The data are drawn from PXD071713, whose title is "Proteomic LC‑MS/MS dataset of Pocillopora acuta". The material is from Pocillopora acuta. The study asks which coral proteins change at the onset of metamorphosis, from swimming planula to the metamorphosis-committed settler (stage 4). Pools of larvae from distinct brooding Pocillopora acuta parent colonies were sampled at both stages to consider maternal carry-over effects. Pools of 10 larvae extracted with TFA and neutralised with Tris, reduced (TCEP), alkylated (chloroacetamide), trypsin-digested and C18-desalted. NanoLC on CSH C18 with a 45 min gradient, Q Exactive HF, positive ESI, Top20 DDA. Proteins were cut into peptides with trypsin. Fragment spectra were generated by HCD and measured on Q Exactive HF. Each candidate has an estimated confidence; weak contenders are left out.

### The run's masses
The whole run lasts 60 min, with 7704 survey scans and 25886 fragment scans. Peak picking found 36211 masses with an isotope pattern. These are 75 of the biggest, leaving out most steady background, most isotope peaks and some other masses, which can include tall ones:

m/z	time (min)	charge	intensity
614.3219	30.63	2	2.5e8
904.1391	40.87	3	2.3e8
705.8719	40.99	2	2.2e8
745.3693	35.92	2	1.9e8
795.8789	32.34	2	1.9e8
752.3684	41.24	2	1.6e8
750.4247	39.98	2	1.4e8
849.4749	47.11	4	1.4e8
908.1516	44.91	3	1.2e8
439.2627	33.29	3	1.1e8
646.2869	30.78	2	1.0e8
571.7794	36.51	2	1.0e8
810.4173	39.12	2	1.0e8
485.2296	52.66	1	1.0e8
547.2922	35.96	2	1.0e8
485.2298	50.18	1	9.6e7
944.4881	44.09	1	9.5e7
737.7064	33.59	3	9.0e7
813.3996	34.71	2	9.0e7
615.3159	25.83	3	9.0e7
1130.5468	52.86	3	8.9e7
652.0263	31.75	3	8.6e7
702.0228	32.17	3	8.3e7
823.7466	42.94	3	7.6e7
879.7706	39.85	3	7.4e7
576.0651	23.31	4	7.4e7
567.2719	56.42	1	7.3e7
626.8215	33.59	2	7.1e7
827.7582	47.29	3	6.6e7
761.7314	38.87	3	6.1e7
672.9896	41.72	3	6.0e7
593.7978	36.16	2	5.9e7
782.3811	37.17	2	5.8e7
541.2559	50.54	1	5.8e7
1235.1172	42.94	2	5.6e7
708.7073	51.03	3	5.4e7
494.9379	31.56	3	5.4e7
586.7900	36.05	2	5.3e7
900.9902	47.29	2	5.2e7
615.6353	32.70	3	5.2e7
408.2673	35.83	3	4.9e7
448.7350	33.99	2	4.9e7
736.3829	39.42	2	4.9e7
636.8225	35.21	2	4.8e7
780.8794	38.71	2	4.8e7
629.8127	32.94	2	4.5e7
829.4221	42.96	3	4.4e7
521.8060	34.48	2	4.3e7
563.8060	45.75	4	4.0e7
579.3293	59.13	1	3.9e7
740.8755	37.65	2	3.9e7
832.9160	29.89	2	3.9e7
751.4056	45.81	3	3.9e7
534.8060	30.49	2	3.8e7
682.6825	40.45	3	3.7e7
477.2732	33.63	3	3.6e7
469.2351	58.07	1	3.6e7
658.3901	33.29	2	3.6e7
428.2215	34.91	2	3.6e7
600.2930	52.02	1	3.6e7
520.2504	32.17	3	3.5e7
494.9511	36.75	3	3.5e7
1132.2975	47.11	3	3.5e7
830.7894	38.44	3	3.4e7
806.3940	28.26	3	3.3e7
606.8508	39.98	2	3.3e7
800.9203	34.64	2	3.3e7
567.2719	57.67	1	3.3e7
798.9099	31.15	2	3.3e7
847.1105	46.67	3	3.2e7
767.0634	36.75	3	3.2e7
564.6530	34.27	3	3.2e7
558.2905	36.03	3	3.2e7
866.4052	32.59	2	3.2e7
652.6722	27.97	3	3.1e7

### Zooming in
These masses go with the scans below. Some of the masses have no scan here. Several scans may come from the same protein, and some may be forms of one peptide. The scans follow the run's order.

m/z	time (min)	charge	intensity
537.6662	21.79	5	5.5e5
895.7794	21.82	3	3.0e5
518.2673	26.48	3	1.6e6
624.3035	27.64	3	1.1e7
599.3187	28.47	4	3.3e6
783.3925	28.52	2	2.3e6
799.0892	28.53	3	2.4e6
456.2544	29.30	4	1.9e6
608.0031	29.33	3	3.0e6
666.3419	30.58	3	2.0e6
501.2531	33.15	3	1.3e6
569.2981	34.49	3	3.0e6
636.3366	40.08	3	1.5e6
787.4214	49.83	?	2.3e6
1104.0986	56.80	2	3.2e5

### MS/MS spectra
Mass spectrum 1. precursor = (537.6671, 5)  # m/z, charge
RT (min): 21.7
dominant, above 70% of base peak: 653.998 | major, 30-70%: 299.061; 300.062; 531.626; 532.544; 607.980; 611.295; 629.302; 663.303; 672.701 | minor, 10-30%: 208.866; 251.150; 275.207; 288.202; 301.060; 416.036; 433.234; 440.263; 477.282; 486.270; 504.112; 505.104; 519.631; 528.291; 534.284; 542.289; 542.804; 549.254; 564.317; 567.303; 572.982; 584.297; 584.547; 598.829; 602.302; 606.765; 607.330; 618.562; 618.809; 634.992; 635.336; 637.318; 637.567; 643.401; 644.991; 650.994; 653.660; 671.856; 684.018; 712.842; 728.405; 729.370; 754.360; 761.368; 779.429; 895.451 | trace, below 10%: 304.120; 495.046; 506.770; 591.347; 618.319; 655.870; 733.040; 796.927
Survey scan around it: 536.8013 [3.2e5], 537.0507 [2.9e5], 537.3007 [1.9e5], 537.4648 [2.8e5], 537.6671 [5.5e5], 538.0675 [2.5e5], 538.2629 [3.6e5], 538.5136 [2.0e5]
Match: M[+15.9949]TTHFVEGGDHGNREDKINQLIR picked at isotope +1 - tentative
From: Large ribosomal subunit protein uL30 (pdam_00011277, A0A3M6TRG4, Pocillopora damicornis), if the peptide is right
Ion assignments:
ion	m/z
y2	288.202
y13^3+	531.626
y16^3+	607.980
y17^3+	650.994
y18^3+	684.018
y12^2+	728.405
y19^3+	733.040
y13^2+	796.927

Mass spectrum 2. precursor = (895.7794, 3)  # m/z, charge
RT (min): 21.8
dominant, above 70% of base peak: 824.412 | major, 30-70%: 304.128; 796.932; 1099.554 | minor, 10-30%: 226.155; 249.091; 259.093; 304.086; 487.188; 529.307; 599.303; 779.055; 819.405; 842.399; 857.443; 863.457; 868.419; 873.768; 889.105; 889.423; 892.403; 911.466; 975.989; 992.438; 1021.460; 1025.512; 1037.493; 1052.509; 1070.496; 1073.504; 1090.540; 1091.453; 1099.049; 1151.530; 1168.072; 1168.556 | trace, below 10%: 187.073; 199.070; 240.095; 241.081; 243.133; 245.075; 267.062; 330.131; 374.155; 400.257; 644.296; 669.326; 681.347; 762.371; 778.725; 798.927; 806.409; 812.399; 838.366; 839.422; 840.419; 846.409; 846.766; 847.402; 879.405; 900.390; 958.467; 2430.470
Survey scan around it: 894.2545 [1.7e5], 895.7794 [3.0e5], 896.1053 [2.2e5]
Match: M[+15.9949]TTHFVEGGDHGNREDKINQLIR picked at isotope +2 - good
From: Large ribosomal subunit protein uL30 (pdam_00011277, A0A3M6TRG4, Pocillopora damicornis)
Ion assignments:
ion	m/z
b2	249.091
b4	487.188
y20^3+	778.725
y20^3+ M+1	779.055
y13^2+	796.932
p-CH4SO^3+	873.768
p-H2O^3+	889.105
p-NH3^3+	889.423
b16^2+	900.390
y16^2+	911.466
y17^2+	975.989
y18^2+	1025.512
y19-NH3^2+	1090.540
b10	1091.453
y19^2+	1099.049
y19^2+ M+1	1099.554

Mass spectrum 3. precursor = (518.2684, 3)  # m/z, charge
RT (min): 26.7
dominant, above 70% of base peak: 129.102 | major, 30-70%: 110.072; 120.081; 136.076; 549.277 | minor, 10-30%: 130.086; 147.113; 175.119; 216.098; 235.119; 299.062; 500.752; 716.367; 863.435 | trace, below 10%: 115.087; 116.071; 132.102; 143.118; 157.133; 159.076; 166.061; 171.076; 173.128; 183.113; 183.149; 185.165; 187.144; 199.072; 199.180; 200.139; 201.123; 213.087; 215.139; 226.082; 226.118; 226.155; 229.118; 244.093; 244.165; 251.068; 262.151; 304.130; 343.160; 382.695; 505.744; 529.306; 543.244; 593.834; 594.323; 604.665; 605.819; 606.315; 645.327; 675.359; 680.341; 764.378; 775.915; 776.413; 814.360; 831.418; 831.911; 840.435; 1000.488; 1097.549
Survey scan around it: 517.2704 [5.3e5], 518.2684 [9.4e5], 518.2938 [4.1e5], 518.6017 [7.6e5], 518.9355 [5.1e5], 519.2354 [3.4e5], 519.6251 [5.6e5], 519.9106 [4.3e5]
Match: NEVIPHFAQNVER - firm
From: ILEI/PANDER domain-containing protein (PMEA_00030315, A0AAU9XUE5, Pocillopora meandrina)
Ion assignments:
ion	m/z
H immonium	110.072
F immonium	120.081
y1	175.119
a2	216.098
b2-H2O	226.082
b2	244.093
b3	343.160
y8^2+	500.752
y9^2+	549.277
y10^2+	605.819
y5	645.327
y6	716.367
y7	863.435
y8	1000.488
y9	1097.549

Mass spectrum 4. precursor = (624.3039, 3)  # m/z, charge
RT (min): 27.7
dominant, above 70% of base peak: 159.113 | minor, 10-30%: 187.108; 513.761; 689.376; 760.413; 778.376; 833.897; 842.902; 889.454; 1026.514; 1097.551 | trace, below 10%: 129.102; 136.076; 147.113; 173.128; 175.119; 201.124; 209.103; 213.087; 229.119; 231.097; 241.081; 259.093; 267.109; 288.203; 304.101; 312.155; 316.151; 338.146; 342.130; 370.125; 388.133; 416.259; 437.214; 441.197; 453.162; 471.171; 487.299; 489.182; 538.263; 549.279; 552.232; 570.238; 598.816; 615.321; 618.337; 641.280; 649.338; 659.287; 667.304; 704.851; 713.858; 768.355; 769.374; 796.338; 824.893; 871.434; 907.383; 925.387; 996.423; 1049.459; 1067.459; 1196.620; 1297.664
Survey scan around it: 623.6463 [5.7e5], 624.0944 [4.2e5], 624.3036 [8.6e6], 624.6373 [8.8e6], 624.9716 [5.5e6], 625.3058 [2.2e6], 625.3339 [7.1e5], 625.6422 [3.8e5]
Match: FVSCHTLGQVHSDWVR - speculative
From: EF-hand domain-containing protein (pdam_00000560, A0A3M6TYE4, Pocillopora damicornis), if the peptide is right
Ion assignments:
ion	m/z
y1	175.119
b6^2+	338.146
y8^2+	513.761
y10^2+	598.816
y11^2+	649.338
y13^2+	769.374
y8	1026.514
y10	1196.620
y11	1297.664

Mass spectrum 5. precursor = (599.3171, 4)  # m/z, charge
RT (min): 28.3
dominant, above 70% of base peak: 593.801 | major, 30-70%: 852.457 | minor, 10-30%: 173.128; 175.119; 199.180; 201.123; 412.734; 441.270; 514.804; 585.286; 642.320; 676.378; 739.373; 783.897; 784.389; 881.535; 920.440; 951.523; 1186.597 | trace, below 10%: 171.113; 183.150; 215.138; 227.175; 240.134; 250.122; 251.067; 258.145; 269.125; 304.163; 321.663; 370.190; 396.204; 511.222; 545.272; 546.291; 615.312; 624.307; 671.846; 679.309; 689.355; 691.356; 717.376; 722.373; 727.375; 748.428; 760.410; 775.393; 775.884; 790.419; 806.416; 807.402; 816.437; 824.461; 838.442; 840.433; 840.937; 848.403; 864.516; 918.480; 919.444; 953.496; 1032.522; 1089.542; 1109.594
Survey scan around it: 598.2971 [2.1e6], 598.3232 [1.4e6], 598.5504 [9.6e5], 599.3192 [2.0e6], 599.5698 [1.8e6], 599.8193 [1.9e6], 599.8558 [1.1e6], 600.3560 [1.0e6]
Match: IQREDPLVTGVPGNQNPFKER - firm
From: Guanine nucleotide-binding protein subunit gamma (pdam_00016580, A0A3M6TH60, Pocillopora damicornis)
Ion assignments:
ion	m/z
int VT-CO	173.128
y1	175.119
int VT	201.123
int KE-H2O	240.134
int KE	258.145
int PGN	269.125
y2	304.163
b5^2+	321.663
b6^2+	370.190
y10^3+	396.204
int PGNQN	511.222
y9^2+	545.272
b10-H2O^2+	546.291
y10-NH3^2+	585.286
y10^2+	593.801
b5-H2O	624.307
b5	642.320
y12^2+	671.846
y5	676.378
y13^2+	722.373
b6	739.373
y6	790.419
a7	824.461
b7	852.457
y7	918.480
b8	951.523
y8	1032.522
y9	1089.542
b10	1109.594
y10	1186.597

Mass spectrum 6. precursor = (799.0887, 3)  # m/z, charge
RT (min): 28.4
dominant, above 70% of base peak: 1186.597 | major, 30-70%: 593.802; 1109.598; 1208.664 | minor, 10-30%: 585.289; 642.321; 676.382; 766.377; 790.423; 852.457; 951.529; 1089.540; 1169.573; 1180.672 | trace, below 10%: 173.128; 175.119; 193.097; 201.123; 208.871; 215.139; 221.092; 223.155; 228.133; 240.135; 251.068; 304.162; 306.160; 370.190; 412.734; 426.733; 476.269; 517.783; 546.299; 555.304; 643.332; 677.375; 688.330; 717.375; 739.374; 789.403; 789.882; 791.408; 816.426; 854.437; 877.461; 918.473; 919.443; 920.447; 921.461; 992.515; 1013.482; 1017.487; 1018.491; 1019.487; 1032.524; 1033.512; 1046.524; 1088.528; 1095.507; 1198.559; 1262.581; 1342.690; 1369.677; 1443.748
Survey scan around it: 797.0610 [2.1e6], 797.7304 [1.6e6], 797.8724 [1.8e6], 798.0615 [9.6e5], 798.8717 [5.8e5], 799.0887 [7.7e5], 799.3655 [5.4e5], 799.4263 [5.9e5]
Match: IQREDPLVTGVPGNQNPFKER picked at isotope +1 - firm
From: Guanine nucleotide-binding protein subunit gamma (pdam_00016580, A0A3M6TH60, Pocillopora damicornis)
Ion assignments:
ion	m/z
int VT-CO	173.128
y1	175.119
int VT	201.123
y2	304.162
b6^2+	370.190
b7^2+	426.733
b8^2+	476.269
b9-H2O^2+	517.783
b10-H2O^2+	546.299
b10^2+	555.304
y10-NH3^2+	585.289
y10^2+	593.802
b5	642.321
y11^2+	643.332
y5	676.382
b6	739.374
y6	790.423
b7	852.457
y7	918.473
b8	951.529
y8	1032.524
y9	1089.540
b10	1109.598
y10-NH3	1169.573
a11	1180.672
y10	1186.597
b11	1208.664
y12	1342.690
y13	1443.748

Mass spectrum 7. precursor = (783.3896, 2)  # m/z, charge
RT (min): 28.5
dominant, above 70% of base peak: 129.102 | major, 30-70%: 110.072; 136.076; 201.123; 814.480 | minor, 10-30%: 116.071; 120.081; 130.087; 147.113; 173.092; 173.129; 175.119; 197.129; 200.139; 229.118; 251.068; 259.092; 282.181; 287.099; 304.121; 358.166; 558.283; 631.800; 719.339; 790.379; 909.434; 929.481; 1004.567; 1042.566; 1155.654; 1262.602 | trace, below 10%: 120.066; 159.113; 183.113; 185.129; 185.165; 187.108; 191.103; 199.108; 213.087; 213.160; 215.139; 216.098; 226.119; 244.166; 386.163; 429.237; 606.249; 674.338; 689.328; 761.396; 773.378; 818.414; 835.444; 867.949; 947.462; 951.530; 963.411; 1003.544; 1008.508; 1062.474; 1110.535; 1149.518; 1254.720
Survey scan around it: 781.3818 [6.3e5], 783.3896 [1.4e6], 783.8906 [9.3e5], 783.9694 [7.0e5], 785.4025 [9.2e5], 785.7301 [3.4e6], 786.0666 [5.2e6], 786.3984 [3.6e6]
Match: unknown

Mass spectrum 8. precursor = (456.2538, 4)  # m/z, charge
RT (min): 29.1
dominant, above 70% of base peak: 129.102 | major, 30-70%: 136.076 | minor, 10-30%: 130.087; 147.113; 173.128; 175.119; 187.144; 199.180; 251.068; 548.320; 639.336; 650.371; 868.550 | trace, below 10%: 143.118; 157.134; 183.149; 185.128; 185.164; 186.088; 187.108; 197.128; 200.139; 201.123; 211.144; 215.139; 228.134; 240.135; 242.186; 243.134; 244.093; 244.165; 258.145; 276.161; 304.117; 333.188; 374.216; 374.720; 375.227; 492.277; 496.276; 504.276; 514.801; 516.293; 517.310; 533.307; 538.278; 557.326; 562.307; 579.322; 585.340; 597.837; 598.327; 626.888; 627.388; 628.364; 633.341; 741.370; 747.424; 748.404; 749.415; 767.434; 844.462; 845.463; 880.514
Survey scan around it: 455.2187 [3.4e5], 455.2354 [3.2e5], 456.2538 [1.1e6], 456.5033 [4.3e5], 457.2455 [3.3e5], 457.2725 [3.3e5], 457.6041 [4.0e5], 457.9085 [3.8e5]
Match: IKVSEAANELKTYVEK - firm
From: Guanine nucleotide-binding protein subunit gamma (pdam_00016580, A0A3M6TH60, Pocillopora damicornis)
Ion assignments:
ion	m/z
y1-H2O	129.102
y1-NH3	130.087
Y immonium	136.076
y1	147.113
b2	242.186
y2-H2O	258.145
y3	375.227
y8-H2O^2+	496.276
b14^3+	516.293
y4	538.278
b5	557.326
y9^2+	562.307
b6	628.364
y11^2+	633.341
y5	639.336
y13^2+	741.370
y6-H2O	749.415
y6	767.434
y7	880.514

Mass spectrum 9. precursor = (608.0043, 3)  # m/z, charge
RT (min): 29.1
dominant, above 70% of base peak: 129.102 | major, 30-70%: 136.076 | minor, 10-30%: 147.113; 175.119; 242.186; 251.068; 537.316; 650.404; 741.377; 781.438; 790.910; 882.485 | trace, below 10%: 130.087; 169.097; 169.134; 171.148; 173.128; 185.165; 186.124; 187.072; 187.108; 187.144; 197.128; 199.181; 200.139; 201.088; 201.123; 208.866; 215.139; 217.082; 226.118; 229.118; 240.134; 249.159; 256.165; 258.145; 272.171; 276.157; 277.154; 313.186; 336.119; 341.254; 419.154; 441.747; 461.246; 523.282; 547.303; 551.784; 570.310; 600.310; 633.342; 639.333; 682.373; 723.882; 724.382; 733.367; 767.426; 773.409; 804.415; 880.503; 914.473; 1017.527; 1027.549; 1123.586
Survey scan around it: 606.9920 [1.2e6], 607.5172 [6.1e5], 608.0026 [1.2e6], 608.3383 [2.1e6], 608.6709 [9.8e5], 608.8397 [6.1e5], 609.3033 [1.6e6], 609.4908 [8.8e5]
The same neutral mass as scan 8, at another charge and at about the same time. The peaks in common include that scan's b2, y1, y5, y6, y7, y11^2+ and y13^2+.
Match: IKVSEAANELKTYVEK - firm
From: Guanine nucleotide-binding protein subunit gamma (pdam_00016580, A0A3M6TH60, Pocillopora damicornis)
Ion assignments:
ion	m/z
y1-H2O	129.102
y1-NH3	130.087
Y immonium	136.076
y1	147.113
b2	242.186
y2-H2O	258.145
y2	276.157
b3	341.254
y15^3+	570.310
y11^2+	633.342
y5	639.333
b7-NH3	682.373
b13^2+	724.382
y13^2+	741.377
y6	767.426
y14^2+	790.910
y7	880.503
y9	1123.586

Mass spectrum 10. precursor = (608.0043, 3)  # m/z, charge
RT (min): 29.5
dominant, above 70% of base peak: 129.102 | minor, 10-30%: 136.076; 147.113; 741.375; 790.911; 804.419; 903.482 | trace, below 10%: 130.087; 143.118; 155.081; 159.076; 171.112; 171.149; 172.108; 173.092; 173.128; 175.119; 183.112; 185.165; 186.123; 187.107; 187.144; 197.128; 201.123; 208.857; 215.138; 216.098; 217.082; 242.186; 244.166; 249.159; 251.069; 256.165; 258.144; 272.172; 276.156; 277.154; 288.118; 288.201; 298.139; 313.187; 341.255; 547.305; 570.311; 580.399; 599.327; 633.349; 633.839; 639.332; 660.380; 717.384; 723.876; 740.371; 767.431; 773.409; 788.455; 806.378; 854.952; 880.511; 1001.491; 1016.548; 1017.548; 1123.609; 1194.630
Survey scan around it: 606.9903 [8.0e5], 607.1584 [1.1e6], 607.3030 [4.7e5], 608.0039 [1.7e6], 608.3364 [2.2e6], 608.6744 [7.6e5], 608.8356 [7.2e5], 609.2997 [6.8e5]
Same precursor as scan 9 and at about the same time. Recurring here: scan 9's y5, y6, y7, y9, y11^2+, y13^2+, y14^2+ and y15^3+.
Match: IKVSEAANELKTYVEK - firm
From: Guanine nucleotide-binding protein subunit gamma (pdam_00016580, A0A3M6TH60, Pocillopora damicornis)
Ion assignments:
ion	m/z
y1-H2O	129.102
y1-NH3	130.087
Y immonium	136.076
y1	147.113
b2	242.186
y2-H2O	258.144
y2	276.156
int SEA	288.118
b3	341.255
y15^3+	570.311
y11^2+	633.349
y5	639.332
y13^2+	741.375
y6	767.431
y14^2+	790.911
y15^2+	854.952
y7	880.511
y9	1123.609
y10	1194.630

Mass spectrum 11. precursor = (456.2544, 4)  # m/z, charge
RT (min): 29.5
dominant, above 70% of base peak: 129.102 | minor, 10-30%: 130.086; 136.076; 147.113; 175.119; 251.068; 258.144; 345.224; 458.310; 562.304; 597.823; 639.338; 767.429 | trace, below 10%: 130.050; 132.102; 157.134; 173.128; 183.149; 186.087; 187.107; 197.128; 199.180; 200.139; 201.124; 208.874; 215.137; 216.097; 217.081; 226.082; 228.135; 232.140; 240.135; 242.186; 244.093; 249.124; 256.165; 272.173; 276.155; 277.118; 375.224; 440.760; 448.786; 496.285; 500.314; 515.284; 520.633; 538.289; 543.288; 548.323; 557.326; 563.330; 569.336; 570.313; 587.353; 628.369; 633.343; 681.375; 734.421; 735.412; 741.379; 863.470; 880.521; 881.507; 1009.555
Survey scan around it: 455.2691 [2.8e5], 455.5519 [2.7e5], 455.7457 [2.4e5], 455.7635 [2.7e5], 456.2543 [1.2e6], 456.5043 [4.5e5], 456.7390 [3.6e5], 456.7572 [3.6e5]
Same precursor as scan 8 and at about the same time. Recurring here: that scan's y3, y4, y5, y6, y7, y9^2+, y11^2+ and y13^2+.
Match: IKVSEAANELKTYVEK - firm
From: Guanine nucleotide-binding protein subunit gamma (pdam_00016580, A0A3M6TH60, Pocillopora damicornis)
Ion assignments:
ion	m/z
y1-H2O	129.102
y1-NH3	130.086
Y immonium	136.076
y1	147.113
b2	242.186
y2-H2O	258.144
y2	276.155
y3	375.224
y7^2+	440.760
y8-H2O^2+	496.285
y4	538.289
b5	557.326
y9^2+	562.304
y15^3+	570.313
y10^2+	597.823
b6	628.369
y11^2+	633.343
y5	639.338
y13^2+	741.379
y6	767.429
y7	880.521
y8	1009.555

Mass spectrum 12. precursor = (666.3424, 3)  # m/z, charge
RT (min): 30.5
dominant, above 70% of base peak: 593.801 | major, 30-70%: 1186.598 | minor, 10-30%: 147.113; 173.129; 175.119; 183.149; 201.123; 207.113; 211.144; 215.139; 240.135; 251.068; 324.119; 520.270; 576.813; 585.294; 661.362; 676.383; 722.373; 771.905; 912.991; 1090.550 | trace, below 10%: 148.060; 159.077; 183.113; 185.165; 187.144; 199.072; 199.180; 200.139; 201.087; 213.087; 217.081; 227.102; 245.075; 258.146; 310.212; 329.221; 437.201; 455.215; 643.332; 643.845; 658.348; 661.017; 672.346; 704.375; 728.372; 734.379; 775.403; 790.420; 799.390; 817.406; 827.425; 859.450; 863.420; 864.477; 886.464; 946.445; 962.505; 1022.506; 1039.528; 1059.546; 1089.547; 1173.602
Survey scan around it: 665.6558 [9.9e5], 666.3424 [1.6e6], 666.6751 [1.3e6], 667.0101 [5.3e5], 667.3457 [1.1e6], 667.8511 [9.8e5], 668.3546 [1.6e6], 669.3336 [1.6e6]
Relative to scan 5, the neutral mass is about 397.23 Da lighter. Recurring here: scan 5's y1, y5, y6, y9, y10, y10^2+ and y13^2+. Shifted by that mass: scan 5's b7 to 455.215 (b4 here).
Match: EDPLVTGVPGNQNPFKER - firm
From: Guanine nucleotide-binding protein subunit gamma (pdam_00016580, A0A3M6TH60, Pocillopora damicornis)
Ion assignments:
ion	m/z
y1	175.119
a2	217.081
int VTG-H2O	240.135
b2	245.075
int VTG	258.146
int PLV	310.212
b3-H2O	324.119
b4-H2O	437.201
b4	455.215
y10-NH3^2+	585.294
y10^2+	593.801
y11^2+	643.332
y5	676.383
y13^2+	722.373
y14^2+	771.905
y6	790.420
y9	1089.547
y9 M+1	1090.550
y10	1186.598

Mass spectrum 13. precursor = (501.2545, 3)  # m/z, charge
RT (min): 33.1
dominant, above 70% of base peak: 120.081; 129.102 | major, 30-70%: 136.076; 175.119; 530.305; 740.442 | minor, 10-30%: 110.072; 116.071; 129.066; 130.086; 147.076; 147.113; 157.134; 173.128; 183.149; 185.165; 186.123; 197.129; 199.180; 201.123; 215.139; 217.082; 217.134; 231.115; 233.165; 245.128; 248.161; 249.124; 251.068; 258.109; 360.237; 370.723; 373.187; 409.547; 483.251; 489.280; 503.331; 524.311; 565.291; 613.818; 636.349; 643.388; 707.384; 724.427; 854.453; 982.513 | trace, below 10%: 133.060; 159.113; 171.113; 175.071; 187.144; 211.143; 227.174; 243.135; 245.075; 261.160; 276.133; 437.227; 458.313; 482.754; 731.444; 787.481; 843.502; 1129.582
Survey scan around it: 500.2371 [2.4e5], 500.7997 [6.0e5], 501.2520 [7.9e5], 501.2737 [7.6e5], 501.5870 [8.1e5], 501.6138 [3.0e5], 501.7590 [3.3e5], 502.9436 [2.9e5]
Match: SSTPFQFAFEGKR - firm
From: MAM domain-containing protein (pdam_00005078, A0A3M6T6D4, Pocillopora damicornis)
Ion assignments:
ion	m/z
F immonium	120.081
a2	147.076
b2	175.071
y1	175.119
b3-H2O	258.109
y3	360.237
int PFQ	373.187
y10^3+	409.547
y8-H2O^2+	482.754
y8-NH3^2+	483.251
y4	489.280
y9^2+	565.291
y10^2+	613.818
y5	636.349
y6	707.384
y7	854.453
y8	982.513
y9	1129.582

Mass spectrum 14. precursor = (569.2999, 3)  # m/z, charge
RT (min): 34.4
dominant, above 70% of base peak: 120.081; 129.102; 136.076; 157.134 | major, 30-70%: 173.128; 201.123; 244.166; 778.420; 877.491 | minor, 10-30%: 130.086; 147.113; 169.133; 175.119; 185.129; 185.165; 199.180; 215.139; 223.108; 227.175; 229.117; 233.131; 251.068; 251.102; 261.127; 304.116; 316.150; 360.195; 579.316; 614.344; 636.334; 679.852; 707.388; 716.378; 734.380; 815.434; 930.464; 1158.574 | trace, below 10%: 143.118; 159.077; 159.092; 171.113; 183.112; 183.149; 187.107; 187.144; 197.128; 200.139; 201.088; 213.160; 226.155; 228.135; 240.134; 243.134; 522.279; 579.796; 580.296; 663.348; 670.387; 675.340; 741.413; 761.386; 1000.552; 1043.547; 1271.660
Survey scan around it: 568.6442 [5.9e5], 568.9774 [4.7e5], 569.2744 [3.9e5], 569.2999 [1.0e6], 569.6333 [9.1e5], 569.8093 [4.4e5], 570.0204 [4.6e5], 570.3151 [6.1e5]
Match: AIYSLDLDVHYTAPK - firm
From: Dynein heavy chain, cytoplasmic (PMEA_00006444, A0AAU9WK06, Pocillopora meandrina)
Ion assignments:
ion	m/z
y1-H2O	129.102
y1-NH3	130.086
Y immonium	136.076
y1	147.113
a2	157.134
b2	185.129
y2-H2O	226.155
y2	244.166
int SLD	316.150
y9^2+	522.279
y5	579.316
y10^2+	579.796
y10^2+ M+1	580.296
y11^2+	636.334
b6	663.348
y12^2+	679.852
y6	716.378
y13^2+	761.386
y7	815.434
y8	930.464
y9	1043.547
y10	1158.574
y11	1271.660

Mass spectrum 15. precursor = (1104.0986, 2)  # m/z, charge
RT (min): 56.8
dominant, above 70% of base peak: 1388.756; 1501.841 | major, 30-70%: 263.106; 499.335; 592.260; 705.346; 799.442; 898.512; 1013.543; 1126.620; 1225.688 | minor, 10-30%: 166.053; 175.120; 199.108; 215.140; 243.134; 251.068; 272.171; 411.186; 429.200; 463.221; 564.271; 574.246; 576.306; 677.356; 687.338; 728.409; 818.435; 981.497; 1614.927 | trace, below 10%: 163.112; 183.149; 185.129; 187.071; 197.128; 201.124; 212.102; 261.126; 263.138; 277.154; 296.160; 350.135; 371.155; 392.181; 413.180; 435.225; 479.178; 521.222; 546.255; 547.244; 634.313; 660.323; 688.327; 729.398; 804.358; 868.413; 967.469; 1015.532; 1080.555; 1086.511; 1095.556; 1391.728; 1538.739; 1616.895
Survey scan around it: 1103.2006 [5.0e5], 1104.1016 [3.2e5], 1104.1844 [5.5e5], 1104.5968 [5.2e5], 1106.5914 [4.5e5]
Match: ELADYIIYVIDVAGGDKVPR picked at isotope +1 - firm
From: CobW/HypB/UreG nucleotide-binding domain-containing protein (pdam_00003401, A0A3M6TA01, Pocillopora damicornis)
Ion assignments:
ion	m/z
y1	175.120
int LA	185.129
int AD	187.071
int VP	197.128
a2	215.140
b2	243.134
int YV	263.138
y2	272.171
int YI	277.154
b3-H2O	296.160
int ADY	350.135
int DYI	392.181
b4-H2O	411.186
b4	429.200
int LADY	463.221
y4	499.335
a5	564.271
b5-H2O	574.246
b5	592.260
a6	677.356
b6-H2O	687.338
b6	705.346
y7	728.409
y8	799.442
b7	818.435
y9	898.512
b8	981.497
y10	1013.543
b9	1080.555
y11	1126.620
y12	1225.688
y13	1388.756
y14	1501.841
y15	1614.927

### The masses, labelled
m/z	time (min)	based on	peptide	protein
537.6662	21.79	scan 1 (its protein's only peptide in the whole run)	M[+15.9949]TTHFVEGGDHGNREDKINQLIR picked at isotope +1 (only a guess)	Large ribosomal subunit protein uL30 (A0A3M6TRG4), if the peptide is right (rests on one peptide)
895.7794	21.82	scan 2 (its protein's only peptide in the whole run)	M[+15.9949]TTHFVEGGDHGNREDKINQLIR picked at isotope +2	Large ribosomal subunit protein uL30 (A0A3M6TRG4) (rests on one peptide)
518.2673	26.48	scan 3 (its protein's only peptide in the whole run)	NEVIPHFAQNVER	ILEI/PANDER domain-containing protein (A0AAU9XUE5) (rests on one peptide)
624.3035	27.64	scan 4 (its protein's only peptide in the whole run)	FVSCHTLGQVHSDWVR (only a guess)	EF-hand domain-containing protein (A0A3M6TYE4), if the peptide is right (rests on one peptide)
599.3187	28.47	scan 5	IQREDPLVTGVPGNQNPFKER	Guanine nucleotide-binding protein subunit gamma (A0A3M6TH60)
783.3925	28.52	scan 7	unknown	-
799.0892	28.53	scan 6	IQREDPLVTGVPGNQNPFKER picked at isotope +1	Guanine nucleotide-binding protein subunit gamma (A0A3M6TH60)
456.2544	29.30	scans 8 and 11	IKVSEAANELKTYVEK	Guanine nucleotide-binding protein subunit gamma (A0A3M6TH60)
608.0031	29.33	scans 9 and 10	IKVSEAANELKTYVEK	Guanine nucleotide-binding protein subunit gamma (A0A3M6TH60)
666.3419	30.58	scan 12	EDPLVTGVPGNQNPFKER	Guanine nucleotide-binding protein subunit gamma (A0A3M6TH60)
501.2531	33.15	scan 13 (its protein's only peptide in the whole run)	SSTPFQFAFEGKR	MAM domain-containing protein (A0A3M6T6D4) (rests on one peptide)
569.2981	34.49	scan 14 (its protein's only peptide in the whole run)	AIYSLDLDVHYTAPK	Dynein heavy chain, cytoplasmic (A0AAU9WK06) (rests on one peptide)
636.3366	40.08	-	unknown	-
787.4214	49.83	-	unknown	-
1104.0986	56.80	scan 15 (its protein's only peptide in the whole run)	ELADYIIYVIDVAGGDKVPR picked at isotope +1	CobW/HypB/UreG nucleotide-binding domain-containing protein (A0A3M6TA01) (rests on one peptide)

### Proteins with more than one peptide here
- Scans 5, 6, 8, 9, 10, 11 and 12: 3 peptides of Guanine nucleotide-binding protein subunit gamma (pdam_00016580, A0A3M6TH60, Pocillopora damicornis). These scans cover residues 115-151 of its 157 residues.